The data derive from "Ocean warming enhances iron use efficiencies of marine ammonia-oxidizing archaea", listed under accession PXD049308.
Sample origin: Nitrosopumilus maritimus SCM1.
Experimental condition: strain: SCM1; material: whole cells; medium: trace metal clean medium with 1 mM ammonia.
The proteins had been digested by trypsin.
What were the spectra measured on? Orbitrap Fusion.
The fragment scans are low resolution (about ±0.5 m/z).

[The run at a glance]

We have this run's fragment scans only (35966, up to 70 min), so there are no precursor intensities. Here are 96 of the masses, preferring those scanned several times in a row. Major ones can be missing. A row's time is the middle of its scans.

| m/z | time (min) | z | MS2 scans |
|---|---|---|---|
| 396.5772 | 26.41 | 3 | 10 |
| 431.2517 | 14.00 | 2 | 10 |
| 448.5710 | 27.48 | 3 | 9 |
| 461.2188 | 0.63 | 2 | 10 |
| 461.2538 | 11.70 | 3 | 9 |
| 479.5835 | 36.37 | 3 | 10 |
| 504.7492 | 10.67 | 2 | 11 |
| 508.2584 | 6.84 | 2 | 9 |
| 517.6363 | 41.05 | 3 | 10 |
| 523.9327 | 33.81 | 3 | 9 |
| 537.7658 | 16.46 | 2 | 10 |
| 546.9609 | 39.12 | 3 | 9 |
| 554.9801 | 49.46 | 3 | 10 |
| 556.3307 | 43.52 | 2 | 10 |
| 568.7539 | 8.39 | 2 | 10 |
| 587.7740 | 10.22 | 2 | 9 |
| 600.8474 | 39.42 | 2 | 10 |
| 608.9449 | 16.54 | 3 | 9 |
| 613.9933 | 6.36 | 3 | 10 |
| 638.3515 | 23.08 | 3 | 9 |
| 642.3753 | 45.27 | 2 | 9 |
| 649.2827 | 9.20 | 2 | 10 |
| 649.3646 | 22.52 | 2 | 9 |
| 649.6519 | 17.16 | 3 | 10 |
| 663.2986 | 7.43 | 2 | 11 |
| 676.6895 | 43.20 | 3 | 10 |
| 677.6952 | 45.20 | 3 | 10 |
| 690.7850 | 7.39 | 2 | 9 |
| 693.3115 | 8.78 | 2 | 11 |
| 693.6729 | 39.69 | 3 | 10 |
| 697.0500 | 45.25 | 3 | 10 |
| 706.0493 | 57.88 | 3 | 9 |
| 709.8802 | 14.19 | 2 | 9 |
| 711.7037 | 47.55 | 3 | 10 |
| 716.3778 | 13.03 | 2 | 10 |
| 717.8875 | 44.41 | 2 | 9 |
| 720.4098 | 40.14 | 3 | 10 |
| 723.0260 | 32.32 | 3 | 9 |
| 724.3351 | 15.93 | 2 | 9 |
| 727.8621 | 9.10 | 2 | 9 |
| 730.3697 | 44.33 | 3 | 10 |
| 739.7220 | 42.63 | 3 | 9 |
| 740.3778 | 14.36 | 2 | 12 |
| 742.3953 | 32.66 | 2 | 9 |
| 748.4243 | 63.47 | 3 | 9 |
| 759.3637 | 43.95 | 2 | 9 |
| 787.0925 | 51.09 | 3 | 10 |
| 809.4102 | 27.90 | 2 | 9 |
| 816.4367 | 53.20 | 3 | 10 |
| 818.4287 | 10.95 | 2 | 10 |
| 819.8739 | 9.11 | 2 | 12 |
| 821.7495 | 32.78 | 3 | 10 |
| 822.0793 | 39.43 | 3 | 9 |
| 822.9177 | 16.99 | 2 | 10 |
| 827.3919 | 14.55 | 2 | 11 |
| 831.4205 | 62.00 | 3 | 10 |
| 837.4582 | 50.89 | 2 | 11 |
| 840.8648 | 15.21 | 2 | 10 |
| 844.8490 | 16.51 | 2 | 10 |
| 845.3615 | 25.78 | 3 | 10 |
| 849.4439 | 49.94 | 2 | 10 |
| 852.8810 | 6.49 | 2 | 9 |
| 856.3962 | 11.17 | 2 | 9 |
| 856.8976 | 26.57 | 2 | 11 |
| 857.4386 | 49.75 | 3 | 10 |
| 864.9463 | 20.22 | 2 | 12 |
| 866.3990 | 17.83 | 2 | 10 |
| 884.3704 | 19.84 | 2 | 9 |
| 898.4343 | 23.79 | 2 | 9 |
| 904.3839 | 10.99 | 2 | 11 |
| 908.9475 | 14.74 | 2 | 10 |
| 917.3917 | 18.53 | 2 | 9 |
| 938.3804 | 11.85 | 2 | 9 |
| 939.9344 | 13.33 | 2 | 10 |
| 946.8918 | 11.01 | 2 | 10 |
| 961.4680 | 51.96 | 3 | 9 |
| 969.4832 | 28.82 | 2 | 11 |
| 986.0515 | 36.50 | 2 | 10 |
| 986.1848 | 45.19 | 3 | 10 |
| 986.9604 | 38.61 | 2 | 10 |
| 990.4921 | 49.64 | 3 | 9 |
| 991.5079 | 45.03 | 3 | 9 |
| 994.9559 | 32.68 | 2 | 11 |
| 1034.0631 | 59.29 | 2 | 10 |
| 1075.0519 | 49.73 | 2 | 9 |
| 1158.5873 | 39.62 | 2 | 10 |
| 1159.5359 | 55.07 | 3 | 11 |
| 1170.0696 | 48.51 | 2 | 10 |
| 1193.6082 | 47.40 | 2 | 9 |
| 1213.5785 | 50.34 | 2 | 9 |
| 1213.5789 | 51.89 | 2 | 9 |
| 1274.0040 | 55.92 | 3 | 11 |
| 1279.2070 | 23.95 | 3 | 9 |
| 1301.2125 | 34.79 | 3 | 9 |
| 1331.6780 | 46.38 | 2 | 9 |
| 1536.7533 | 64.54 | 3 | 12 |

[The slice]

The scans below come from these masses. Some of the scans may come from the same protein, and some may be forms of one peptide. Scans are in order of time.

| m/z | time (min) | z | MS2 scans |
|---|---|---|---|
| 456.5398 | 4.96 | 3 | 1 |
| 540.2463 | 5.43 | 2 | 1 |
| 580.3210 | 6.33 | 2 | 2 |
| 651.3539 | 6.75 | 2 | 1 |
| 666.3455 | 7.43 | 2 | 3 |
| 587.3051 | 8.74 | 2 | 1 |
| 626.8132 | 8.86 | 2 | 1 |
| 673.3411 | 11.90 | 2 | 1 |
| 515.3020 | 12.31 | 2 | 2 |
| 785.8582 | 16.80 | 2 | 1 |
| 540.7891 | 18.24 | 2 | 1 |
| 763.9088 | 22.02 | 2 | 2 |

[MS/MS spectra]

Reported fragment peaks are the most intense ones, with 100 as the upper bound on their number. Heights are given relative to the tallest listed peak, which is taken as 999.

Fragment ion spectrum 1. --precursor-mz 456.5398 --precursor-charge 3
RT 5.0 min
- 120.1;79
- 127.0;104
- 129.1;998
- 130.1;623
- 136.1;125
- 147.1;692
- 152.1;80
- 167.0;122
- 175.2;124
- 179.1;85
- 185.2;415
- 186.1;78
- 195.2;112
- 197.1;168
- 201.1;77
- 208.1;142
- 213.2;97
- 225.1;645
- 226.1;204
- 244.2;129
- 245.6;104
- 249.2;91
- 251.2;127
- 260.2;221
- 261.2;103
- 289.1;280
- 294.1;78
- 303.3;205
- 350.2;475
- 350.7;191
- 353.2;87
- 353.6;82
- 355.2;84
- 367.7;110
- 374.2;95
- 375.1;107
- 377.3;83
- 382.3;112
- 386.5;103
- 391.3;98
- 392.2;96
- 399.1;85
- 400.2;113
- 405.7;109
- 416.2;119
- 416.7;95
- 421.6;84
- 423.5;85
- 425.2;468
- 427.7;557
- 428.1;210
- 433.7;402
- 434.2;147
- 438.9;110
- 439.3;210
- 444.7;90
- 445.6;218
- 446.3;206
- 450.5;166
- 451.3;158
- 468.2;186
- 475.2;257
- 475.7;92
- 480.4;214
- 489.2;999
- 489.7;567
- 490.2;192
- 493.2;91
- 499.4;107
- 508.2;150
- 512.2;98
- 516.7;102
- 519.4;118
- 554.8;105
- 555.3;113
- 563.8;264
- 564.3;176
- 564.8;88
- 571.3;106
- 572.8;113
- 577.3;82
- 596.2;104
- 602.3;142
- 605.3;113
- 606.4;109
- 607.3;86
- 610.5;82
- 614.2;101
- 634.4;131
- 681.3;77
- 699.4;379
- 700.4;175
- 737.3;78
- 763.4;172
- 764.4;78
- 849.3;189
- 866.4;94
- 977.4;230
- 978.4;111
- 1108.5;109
ID: SHQDHEDQMIK - high
Fragment annotation: [(129.1, "y1-H2O+"), (147.1, "y1+"), (197.1, "a2+"), (225.1, "b2+"), (260.2, "y2+"), (294.1, "b5-H2O++"), (303.3, "b5++"), (353.2, "b3+"), (367.7, "b6++"), (391.3, "y3+"), (425.2, "b7++"), (427.7, "y10+++"), (468.2, "b4+"), (489.2, "b8++"), (508.2, "y8++"), (519.4, "y4+"), (554.8, "b9++"), (605.3, "b5+"), (634.4, "y5+"), (763.4, "y6+"), (764.4, "y6+ iso1"), (849.3, "b7+"), (977.4, "b8+"), (978.4, "b8+ iso1"), (1108.5, "b9+")]

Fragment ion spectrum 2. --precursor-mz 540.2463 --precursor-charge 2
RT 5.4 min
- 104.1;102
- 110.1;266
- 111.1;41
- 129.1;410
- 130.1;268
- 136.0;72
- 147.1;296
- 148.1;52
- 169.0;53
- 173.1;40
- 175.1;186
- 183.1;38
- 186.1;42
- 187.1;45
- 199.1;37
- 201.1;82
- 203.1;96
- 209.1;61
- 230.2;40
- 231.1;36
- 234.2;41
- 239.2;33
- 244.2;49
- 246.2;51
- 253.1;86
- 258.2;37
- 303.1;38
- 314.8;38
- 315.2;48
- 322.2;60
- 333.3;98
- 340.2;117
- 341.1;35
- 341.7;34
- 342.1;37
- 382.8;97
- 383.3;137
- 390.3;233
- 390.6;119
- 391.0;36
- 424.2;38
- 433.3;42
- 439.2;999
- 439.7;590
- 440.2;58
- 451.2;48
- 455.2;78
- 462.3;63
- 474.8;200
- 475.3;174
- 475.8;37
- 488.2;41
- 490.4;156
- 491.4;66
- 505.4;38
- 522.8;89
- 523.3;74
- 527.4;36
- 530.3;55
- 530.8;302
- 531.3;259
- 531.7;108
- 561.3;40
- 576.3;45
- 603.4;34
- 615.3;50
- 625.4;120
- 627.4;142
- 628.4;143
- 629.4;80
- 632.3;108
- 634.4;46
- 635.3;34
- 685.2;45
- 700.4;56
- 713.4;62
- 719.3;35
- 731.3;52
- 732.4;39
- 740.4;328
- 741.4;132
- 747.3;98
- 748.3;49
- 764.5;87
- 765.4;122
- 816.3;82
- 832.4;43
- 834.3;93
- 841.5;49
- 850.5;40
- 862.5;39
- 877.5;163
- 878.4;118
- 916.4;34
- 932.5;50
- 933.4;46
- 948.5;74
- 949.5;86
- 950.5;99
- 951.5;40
ID: MAHDYESVK - high
Fragment annotation: [(110.1, "H immonium"), (129.1, "y1-H2O+"), (136.0, "Y immonium"), (147.1, "y1+"), (175.1, "a2+"), (203.1, "b2+"), (246.2, "y2+"), (315.2, "y3-H2O+"), (322.2, "b3-H2O+"), (333.3, "y3+"), (340.2, "b3+"), (439.2, "y7++"), (455.2, "b4+"), (462.3, "y4+"), (474.8, "y8++"), (530.8, "p-H2O++"), (625.4, "y5+"), (719.3, "a6+"), (740.4, "y6+"), (741.4, "y6+ iso1"), (747.3, "b6+"), (748.3, "b6+ iso1"), (816.3, "b7-H2O+"), (834.3, "b7+"), (877.5, "y7+"), (878.4, "y7+ iso1"), (948.5, "y8+")]

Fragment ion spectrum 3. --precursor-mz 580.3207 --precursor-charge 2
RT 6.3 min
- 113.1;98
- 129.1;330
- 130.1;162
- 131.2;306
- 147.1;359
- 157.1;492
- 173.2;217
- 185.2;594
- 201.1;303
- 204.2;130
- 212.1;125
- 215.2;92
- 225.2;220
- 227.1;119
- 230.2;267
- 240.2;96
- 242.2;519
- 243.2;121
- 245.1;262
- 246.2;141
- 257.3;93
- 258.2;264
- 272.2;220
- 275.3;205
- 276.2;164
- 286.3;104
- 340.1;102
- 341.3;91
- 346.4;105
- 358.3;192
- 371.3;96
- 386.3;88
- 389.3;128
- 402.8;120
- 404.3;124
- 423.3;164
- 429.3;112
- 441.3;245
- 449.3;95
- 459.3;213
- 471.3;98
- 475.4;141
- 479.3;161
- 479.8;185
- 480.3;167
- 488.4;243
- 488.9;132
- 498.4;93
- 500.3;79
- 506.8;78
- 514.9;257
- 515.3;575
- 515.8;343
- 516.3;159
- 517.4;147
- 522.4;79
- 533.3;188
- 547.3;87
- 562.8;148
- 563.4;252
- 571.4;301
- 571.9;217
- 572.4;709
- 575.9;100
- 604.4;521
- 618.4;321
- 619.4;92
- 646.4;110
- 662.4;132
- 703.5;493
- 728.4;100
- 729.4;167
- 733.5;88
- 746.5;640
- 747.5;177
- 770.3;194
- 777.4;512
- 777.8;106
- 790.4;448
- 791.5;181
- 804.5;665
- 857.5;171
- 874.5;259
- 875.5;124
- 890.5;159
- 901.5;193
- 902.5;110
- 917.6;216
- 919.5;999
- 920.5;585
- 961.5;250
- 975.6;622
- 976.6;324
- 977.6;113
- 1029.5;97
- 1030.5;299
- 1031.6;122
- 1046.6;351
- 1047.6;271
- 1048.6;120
ID: IATQQTQLEK - high
Fragment annotation: [(129.1, "y1-H2O+"), (147.1, "y1+"), (157.1, "a2+"), (185.2, "b2+"), (258.2, "a3+ or y2-H2O+"), (276.2, "y2+"), (286.3, "b3+"), (371.3, "y3-H2O+"), (386.3, "a4+"), (389.3, "y3+"), (488.4, "y8++"), (500.3, "y4-NH3+"), (517.4, "y4+"), (571.4, "p-H2O++"), (618.4, "y5+"), (619.4, "y5+ iso1"), (728.4, "y6-H2O+"), (729.4, "y6-NH3+"), (746.5, "y6+"), (747.5, "y6+ iso1"), (874.5, "y7+"), (875.5, "y7+ iso1"), (975.6, "y8+"), (976.6, "y8+ iso1"), (1046.6, "y9+"), (1047.6, "y9+ iso1")]

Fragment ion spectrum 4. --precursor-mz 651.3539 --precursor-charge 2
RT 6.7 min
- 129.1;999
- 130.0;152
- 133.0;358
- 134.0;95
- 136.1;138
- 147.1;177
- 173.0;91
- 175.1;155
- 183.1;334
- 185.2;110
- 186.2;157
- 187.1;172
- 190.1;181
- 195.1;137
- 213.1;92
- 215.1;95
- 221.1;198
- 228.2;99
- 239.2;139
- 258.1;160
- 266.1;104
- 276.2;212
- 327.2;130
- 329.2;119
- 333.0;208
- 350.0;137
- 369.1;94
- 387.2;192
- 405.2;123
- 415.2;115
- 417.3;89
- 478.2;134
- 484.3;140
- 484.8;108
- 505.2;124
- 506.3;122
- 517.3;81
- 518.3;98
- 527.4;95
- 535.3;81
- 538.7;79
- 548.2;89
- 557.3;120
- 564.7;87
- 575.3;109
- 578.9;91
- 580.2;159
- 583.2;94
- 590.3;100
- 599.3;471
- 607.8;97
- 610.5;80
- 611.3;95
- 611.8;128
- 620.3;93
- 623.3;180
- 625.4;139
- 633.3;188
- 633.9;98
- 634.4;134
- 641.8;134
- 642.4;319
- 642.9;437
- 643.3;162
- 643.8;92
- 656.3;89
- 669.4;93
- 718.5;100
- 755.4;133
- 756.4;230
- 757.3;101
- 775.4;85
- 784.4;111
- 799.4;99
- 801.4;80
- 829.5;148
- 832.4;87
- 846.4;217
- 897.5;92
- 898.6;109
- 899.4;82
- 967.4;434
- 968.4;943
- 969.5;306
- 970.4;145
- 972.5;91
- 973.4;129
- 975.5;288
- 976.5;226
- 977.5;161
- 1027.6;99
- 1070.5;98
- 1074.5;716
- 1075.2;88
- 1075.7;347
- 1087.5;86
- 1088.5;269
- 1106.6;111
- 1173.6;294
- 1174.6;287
ID: KVVEQAELEEK - high
Fragment annotation: [(129.1, "y1-H2O+"), (147.1, "y1+"), (228.2, "b2+"), (258.1, "y2-H2O+"), (276.2, "y2+"), (327.2, "b3+"), (387.2, "y3-H2O+"), (405.2, "y3+"), (518.3, "y4+"), (642.4, "p-H2O++"), (784.4, "b7+"), (846.4, "y7+"), (897.5, "b8+"), (975.5, "y8+"), (976.5, "y8+ iso1"), (1074.5, "y9+"), (1173.6, "y10+")]

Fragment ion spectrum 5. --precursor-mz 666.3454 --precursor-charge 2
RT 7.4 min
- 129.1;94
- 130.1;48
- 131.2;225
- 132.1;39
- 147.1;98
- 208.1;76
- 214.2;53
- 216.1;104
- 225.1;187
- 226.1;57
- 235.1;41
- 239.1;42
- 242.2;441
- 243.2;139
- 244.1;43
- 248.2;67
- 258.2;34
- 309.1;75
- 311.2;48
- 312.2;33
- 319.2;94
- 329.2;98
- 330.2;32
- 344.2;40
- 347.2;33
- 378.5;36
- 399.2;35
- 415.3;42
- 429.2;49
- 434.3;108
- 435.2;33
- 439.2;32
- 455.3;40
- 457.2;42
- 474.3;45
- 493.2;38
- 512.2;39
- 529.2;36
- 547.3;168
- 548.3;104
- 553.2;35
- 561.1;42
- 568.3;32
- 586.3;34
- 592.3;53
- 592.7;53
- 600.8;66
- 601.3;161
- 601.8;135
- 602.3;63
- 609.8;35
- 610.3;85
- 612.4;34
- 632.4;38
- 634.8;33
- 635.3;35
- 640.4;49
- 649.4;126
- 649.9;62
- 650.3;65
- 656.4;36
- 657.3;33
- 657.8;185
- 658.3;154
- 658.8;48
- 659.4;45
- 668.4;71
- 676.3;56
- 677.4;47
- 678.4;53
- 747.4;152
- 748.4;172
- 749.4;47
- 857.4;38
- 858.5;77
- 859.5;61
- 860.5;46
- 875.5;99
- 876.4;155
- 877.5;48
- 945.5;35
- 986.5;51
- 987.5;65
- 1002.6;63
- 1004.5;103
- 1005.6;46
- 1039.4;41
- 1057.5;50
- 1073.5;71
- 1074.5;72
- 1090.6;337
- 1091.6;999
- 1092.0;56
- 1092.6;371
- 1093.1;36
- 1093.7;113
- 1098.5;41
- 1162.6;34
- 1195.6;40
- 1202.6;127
ID: IQSQQAELDATK - high
Fragment annotation: [(129.1, "y1-H2O+"), (147.1, "y1+"), (214.2, "a2+"), (225.1, "b2-NH3+"), (242.2, "b2+"), (248.2, "y2+"), (311.2, "b3-H2O+"), (319.2, "y3+"), (329.2, "b3+"), (434.3, "y4+"), (435.2, "y4+ iso1"), (439.2, "b4-H2O+"), (457.2, "b4+"), (547.3, "y5+"), (568.3, "b5-NH3+"), (656.4, "b6+"), (676.3, "y6+"), (747.4, "y7+"), (857.4, "y8-H2O+"), (858.5, "y8-NH3+"), (875.5, "y8+"), (986.5, "y9-NH3+"), (1073.5, "y10-NH3+"), (1090.6, "y10+")]

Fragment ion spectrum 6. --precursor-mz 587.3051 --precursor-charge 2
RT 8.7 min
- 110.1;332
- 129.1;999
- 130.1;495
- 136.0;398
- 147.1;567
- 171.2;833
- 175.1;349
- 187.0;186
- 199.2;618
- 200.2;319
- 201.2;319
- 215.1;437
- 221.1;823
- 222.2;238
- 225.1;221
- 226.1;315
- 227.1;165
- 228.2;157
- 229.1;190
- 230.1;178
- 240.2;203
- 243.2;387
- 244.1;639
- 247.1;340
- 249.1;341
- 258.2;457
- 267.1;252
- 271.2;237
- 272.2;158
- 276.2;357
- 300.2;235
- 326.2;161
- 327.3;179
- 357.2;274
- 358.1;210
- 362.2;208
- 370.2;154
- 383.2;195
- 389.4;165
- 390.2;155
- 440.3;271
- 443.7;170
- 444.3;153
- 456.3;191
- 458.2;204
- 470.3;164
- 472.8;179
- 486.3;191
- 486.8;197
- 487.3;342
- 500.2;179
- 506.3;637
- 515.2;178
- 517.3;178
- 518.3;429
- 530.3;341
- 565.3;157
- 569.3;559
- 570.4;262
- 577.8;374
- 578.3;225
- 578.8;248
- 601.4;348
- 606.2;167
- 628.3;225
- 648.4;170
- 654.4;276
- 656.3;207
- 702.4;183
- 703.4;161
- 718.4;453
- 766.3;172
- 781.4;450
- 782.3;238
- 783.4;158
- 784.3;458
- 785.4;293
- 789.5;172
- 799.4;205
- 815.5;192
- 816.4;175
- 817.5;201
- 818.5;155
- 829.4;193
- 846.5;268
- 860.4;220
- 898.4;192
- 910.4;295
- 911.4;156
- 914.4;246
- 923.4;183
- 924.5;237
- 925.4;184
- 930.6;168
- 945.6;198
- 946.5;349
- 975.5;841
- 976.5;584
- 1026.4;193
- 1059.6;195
Against scan 4, this peptide measures about 128.10 Da lighter. The peaks in common include scan 4's y1+, y2+, y4+, y7+ and y8+. Moved by the same mass: that scan's b3+ to 199.2 (b2+ here), b7+ to 656.3 (b6+ here).
ID: VVEQAELEEK - high
Fragment annotation: [(129.1, "y1-H2O+"), (147.1, "y1+"), (171.2, "a2+"), (199.2, "b2+"), (276.2, "y2+"), (300.2, "a3+"), (456.3, "b4+"), (518.3, "y4+"), (578.3, "p-H2O++"), (656.3, "b6+"), (718.4, "y6+"), (829.4, "y7-NH3+"), (846.5, "y7+"), (898.4, "b8+"), (975.5, "y8+"), (976.5, "y8+ iso1")]

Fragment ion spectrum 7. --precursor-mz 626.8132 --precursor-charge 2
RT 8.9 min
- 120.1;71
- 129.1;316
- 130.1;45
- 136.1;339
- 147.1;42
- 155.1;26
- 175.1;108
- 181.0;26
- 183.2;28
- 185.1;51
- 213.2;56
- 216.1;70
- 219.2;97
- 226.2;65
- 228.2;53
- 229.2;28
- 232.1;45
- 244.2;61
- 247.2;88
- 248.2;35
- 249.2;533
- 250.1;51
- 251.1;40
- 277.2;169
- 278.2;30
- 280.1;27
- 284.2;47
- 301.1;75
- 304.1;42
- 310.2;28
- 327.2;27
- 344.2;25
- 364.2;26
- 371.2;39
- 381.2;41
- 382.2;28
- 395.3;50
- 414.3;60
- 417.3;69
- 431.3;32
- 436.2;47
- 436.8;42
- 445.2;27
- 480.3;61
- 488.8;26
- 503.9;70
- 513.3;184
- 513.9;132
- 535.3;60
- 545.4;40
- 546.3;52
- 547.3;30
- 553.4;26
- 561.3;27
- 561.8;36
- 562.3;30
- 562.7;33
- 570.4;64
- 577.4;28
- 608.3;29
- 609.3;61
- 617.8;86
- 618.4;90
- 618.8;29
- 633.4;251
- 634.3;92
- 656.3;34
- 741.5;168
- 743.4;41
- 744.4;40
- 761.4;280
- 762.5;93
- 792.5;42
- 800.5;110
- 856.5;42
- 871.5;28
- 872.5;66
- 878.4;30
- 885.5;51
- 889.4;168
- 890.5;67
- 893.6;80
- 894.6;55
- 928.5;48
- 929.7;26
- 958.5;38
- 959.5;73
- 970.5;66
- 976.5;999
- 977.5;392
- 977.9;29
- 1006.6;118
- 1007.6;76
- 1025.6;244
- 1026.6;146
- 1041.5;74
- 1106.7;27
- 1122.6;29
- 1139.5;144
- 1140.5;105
ID: IYSQQSELER - high
Fragment annotation: [(136.1, "Y immonium"), (175.1, "y1+"), (249.2, "a2+"), (277.2, "b2+"), (304.1, "y2+"), (364.2, "b3+"), (417.3, "y3+"), (546.3, "y4+"), (617.8, "p-H2O++"), (633.4, "y5+"), (634.3, "y5+ iso1"), (743.4, "y6-H2O+"), (761.4, "y6+"), (762.5, "y6+ iso1"), (871.5, "y7-H2O+"), (872.5, "y7-NH3+"), (889.4, "y7+"), (890.5, "y7+ iso1"), (958.5, "y8-H2O+"), (959.5, "y8-NH3+"), (976.5, "y8+"), (977.5, "y8+ iso1"), (1122.6, "y9-NH3+"), (1139.5, "y9+"), (1140.5, "y9+ iso1")]

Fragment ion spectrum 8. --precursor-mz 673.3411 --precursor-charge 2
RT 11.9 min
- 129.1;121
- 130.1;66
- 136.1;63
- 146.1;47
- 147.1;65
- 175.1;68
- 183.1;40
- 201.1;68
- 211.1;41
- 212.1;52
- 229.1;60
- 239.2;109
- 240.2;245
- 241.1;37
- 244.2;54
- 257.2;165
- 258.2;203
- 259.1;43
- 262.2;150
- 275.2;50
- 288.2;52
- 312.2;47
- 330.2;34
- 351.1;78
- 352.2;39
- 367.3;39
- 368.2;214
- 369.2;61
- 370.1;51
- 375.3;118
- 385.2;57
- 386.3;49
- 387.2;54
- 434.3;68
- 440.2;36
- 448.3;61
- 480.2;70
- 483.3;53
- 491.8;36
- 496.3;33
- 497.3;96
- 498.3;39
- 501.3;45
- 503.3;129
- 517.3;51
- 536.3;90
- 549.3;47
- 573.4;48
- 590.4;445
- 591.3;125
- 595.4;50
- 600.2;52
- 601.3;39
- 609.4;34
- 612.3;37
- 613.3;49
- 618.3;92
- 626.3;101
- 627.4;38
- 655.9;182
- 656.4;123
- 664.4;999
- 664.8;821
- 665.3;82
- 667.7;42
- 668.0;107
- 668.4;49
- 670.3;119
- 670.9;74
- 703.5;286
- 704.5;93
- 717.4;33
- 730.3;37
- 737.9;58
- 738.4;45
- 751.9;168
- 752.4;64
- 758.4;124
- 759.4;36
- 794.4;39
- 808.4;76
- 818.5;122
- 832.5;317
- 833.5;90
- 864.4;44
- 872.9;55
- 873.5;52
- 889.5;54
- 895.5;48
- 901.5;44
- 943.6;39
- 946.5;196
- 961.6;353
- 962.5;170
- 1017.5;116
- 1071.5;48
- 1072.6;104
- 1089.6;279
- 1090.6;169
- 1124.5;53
ID: QQQEELSQLSR - high
Fragment annotation: [(175.1, "y1+"), (229.1, "a2+"), (239.2, "b2-H2O+"), (240.2, "b2-NH3+"), (244.2, "y2-H2O+"), (257.2, "b2+"), (262.2, "y2+"), (367.3, "b3-H2O+"), (368.2, "b3-NH3+"), (369.2, "b3-NH3+ iso1"), (375.3, "y3+"), (385.2, "b3+"), (496.3, "b4-H2O+"), (497.3, "b4-NH3+"), (498.3, "b4-NH3+ iso1"), (503.3, "y4+"), (536.3, "y9-H2O++"), (573.4, "y5-NH3+"), (590.4, "y5+"), (591.3, "y5+ iso1"), (626.3, "b5-NH3+"), (627.4, "b5-NH3+ iso1"), (664.4, "p-H2O++"), (703.5, "y6+"), (704.5, "y6+ iso1"), (738.4, "b6-H2O+"), (832.5, "y7+"), (833.5, "y7+ iso1"), (961.6, "y8+"), (962.5, "y8+ iso1"), (1071.5, "y9-H2O+"), (1072.6, "y9-NH3+"), (1089.6, "y9+"), (1090.6, "y9+ iso1")]

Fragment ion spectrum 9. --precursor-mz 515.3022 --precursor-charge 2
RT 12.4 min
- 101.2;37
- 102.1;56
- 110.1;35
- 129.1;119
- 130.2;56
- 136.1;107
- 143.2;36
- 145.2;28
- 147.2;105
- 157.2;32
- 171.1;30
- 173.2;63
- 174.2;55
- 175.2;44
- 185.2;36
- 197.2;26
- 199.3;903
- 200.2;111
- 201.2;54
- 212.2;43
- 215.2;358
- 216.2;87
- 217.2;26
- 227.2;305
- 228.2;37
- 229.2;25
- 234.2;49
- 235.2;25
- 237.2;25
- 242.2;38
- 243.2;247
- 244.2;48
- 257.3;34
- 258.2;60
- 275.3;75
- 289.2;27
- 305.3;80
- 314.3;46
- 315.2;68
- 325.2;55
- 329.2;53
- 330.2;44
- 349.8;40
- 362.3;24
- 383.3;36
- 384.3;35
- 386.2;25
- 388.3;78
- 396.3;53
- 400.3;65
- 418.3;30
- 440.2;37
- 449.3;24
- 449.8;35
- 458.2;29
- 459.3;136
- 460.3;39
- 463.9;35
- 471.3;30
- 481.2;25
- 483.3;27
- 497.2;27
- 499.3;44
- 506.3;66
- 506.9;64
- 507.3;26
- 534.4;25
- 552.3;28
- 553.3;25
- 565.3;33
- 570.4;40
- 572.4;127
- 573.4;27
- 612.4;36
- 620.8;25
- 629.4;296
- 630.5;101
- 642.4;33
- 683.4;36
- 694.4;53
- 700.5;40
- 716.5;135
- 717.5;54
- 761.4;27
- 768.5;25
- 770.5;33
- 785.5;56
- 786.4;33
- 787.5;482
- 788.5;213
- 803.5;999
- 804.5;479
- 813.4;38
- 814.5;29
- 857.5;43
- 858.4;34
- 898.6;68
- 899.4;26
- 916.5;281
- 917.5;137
ID: LESQLALQK - high
Fragment annotation: [(129.1, "y1-H2O+"), (147.2, "y1+"), (215.2, "a2+"), (243.2, "b2+"), (257.3, "y2-H2O+"), (258.2, "y2-NH3+"), (275.3, "y2+"), (388.3, "y3+"), (440.2, "b4-H2O+"), (458.2, "b4+"), (459.3, "y4+"), (460.3, "y4+ iso1"), (572.4, "y5+"), (573.4, "y5+ iso1"), (642.4, "b6+"), (683.4, "y6-NH3+"), (700.5, "y6+"), (770.5, "y7-NH3+"), (787.5, "y7+"), (788.5, "y7+ iso1"), (898.6, "y8-H2O+"), (899.4, "y8-H2O+ iso1"), (916.5, "y8+"), (917.5, "y8+ iso1")]

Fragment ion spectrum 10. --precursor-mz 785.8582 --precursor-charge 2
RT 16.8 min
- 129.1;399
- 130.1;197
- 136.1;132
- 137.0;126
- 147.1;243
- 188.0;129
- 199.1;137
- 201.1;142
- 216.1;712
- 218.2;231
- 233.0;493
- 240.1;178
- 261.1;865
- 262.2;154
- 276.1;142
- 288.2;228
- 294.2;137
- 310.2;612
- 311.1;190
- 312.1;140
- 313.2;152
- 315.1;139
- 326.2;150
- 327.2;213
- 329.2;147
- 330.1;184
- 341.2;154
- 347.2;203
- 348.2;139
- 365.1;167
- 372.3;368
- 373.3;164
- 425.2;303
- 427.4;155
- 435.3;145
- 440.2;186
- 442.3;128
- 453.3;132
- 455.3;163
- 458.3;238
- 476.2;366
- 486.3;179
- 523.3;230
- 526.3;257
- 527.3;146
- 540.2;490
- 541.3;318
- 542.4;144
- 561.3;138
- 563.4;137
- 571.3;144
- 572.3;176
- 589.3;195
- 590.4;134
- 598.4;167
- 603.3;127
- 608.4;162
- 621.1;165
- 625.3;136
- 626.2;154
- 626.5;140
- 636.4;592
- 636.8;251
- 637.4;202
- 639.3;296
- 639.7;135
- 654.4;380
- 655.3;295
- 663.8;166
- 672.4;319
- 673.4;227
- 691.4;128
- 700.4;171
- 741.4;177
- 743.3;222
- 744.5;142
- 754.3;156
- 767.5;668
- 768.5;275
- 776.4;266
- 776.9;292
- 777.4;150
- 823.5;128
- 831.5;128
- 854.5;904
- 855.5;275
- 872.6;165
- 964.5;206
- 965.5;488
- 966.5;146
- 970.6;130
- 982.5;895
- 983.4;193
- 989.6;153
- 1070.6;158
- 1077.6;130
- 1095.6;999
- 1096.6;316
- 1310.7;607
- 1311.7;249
ID: MESQLQSQVDDYK - high
Fragment annotation: [(129.1, "y1-H2O+"), (136.1, "Y immonium"), (147.1, "y1+"), (233.0, "a2+"), (261.1, "b2+"), (310.2, "y2+"), (330.1, "b3-H2O+"), (348.2, "b3+"), (425.2, "y3+"), (458.3, "b4-H2O+"), (476.2, "b4+"), (523.3, "y4-NH3+"), (540.2, "y4+"), (561.3, "a5+"), (571.3, "b5-H2O+"), (572.3, "b5-NH3+"), (589.3, "b5+"), (639.3, "y5+"), (767.5, "y6+"), (768.5, "y6+ iso1"), (776.9, "p-H2O++"), (854.5, "y7+"), (855.5, "y7+ iso1"), (964.5, "y8-H2O+"), (982.5, "y8+"), (983.4, "y8+ iso1"), (1095.6, "y9+"), (1096.6, "y9+ iso1"), (1310.7, "y11+"), (1311.7, "y11+ iso1")]

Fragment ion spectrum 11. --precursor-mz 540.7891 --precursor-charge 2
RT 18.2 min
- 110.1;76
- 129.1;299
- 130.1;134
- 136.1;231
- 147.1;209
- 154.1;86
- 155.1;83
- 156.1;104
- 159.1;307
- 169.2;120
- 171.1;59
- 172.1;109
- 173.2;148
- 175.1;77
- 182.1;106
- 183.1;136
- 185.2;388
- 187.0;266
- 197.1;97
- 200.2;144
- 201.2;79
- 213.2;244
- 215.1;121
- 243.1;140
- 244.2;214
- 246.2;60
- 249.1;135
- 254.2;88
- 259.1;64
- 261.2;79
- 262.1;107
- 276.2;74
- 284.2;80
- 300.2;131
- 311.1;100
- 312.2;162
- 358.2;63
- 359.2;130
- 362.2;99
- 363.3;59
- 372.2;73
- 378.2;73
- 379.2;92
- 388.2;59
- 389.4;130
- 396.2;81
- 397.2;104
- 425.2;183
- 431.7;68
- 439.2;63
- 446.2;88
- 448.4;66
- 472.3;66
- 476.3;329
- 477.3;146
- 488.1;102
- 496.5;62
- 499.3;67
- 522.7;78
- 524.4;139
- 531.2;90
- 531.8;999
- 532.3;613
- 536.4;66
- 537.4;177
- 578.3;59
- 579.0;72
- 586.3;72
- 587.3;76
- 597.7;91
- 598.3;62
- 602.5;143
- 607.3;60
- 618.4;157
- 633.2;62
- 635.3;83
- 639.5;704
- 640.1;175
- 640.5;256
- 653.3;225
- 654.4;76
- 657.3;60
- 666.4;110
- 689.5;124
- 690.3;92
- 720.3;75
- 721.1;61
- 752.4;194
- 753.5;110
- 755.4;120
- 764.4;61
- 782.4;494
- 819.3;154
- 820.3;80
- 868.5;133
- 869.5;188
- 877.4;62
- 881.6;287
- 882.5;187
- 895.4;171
ID: QAEIYSLTR - high
Fragment annotation: [(136.1, "Y immonium"), (172.1, "a2+"), (175.1, "y1+"), (182.1, "b2-H2O+"), (183.1, "b2-NH3+"), (200.2, "b2+"), (259.1, "y2-NH3+"), (276.2, "y2+"), (311.1, "b3-H2O+"), (312.2, "b3-NH3+"), (372.2, "y3-NH3+"), (389.4, "y3+"), (425.2, "b4-NH3+"), (476.3, "y4+"), (531.8, "p-H2O++"), (587.3, "b5-H2O+"), (639.5, "y5+"), (752.4, "y6+"), (753.5, "y6+ iso1"), (881.6, "y7+"), (882.5, "y7+ iso1")]

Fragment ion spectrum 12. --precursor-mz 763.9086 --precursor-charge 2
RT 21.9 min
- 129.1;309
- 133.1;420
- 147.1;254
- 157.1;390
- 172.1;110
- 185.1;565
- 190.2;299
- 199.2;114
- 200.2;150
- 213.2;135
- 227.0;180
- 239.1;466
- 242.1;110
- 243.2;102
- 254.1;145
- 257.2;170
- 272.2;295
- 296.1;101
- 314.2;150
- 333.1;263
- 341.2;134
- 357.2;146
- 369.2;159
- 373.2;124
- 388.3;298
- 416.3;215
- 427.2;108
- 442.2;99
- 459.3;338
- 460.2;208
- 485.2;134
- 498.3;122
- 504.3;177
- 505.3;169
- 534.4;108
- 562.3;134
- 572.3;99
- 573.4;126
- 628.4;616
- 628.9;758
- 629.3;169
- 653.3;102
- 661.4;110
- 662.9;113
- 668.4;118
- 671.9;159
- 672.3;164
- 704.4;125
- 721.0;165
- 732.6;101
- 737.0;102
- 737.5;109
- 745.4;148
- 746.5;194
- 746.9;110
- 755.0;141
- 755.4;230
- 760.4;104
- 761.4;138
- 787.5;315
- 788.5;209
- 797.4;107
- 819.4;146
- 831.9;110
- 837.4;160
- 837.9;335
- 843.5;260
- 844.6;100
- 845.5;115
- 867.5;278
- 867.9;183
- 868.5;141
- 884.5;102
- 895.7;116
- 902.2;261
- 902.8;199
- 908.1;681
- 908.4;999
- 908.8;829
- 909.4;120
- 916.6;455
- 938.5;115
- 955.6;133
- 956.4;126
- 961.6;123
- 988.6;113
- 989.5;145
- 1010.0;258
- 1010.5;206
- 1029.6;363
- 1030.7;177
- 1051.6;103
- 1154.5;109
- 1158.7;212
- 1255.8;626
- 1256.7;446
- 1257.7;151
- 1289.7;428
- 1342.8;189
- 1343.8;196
Compared with scan 9, this peptide measures about 497.21 Da heavier. The peaks in common include scan 9's y1+, y3+, y4+, y5+, y7+ and y8+. Moved by the same mass: scan 9's b4+ to 955.6 (b9+ here).
ID: SPSPELESQLALQK - high
Fragment annotation: [(129.1, "y1-H2O+"), (147.1, "y1+"), (157.1, "a2+"), (185.1, "b2+"), (254.1, "b3-H2O+"), (257.2, "y2-H2O+"), (272.2, "b3+"), (341.2, "a4+"), (369.2, "b4+"), (388.3, "y3+"), (459.3, "y4+"), (498.3, "b5+"), (572.3, "y5+"), (628.4, "y11++"), (671.9, "y12++"), (755.0, "p-H2O++"), (787.5, "y7+"), (788.5, "y7+ iso1"), (916.6, "y8+"), (938.5, "b9-NH3+"), (955.6, "b9+"), (1029.6, "y9+"), (1030.7, "y9+ iso1"), (1158.7, "y10+"), (1255.8, "y11+"), (1256.7, "y11+ iso1"), (1342.8, "y12+"), (1343.8, "y12+ iso1")]

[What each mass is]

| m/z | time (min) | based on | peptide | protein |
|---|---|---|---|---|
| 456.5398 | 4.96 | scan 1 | SHQDHEDQMIK | Chromosome segregation ATPase-like protein (A9A4J3) |
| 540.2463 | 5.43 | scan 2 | MAHDYESVK | Chromosome segregation ATPase-like protein (A9A4J3) |
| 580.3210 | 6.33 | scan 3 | IATQQTQLEK | Chromosome segregation ATPase-like protein (A9A4J3) |
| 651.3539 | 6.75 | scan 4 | KVVEQAELEEK | Chromosome segregation ATPase-like protein (A9A4J3) |
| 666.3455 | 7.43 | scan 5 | IQSQQAELDATK | Chromosome segregation ATPase-like protein (A9A4J3) |
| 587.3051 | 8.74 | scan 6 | VVEQAELEEK | Chromosome segregation ATPase-like protein (A9A4J3) |
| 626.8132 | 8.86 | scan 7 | IYSQQSELER | Chromosome segregation ATPase-like protein (A9A4J3) |
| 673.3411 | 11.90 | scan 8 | QQQEELSQLSR | Chromosome segregation ATPase-like protein (A9A4J3) |
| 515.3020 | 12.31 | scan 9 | LESQLALQK | Chromosome segregation ATPase-like protein (A9A4J3) |
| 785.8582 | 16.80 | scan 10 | MESQLQSQVDDYK | Chromosome segregation ATPase-like protein (A9A4J3) |
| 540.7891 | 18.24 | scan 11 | QAEIYSLTR | Chromosome segregation ATPase-like protein (A9A4J3) |
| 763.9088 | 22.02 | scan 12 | SPSPELESQLALQK | Chromosome segregation ATPase-like protein (A9A4J3) |

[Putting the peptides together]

- Scans 1, 2, 3, 4, 5, 6, 7, 8, 9, 10, 11 and 12: 12 peptides of Chromosome segregation ATPase-like protein (Nmar_1075, A9A4J3). These scans cover residues 168-177, 195-205, 208-218, 275-284, 322-330, 437-448, 456-468, 533-541, 581-589, 638-651 and 1110-1120 of its 1206 residues.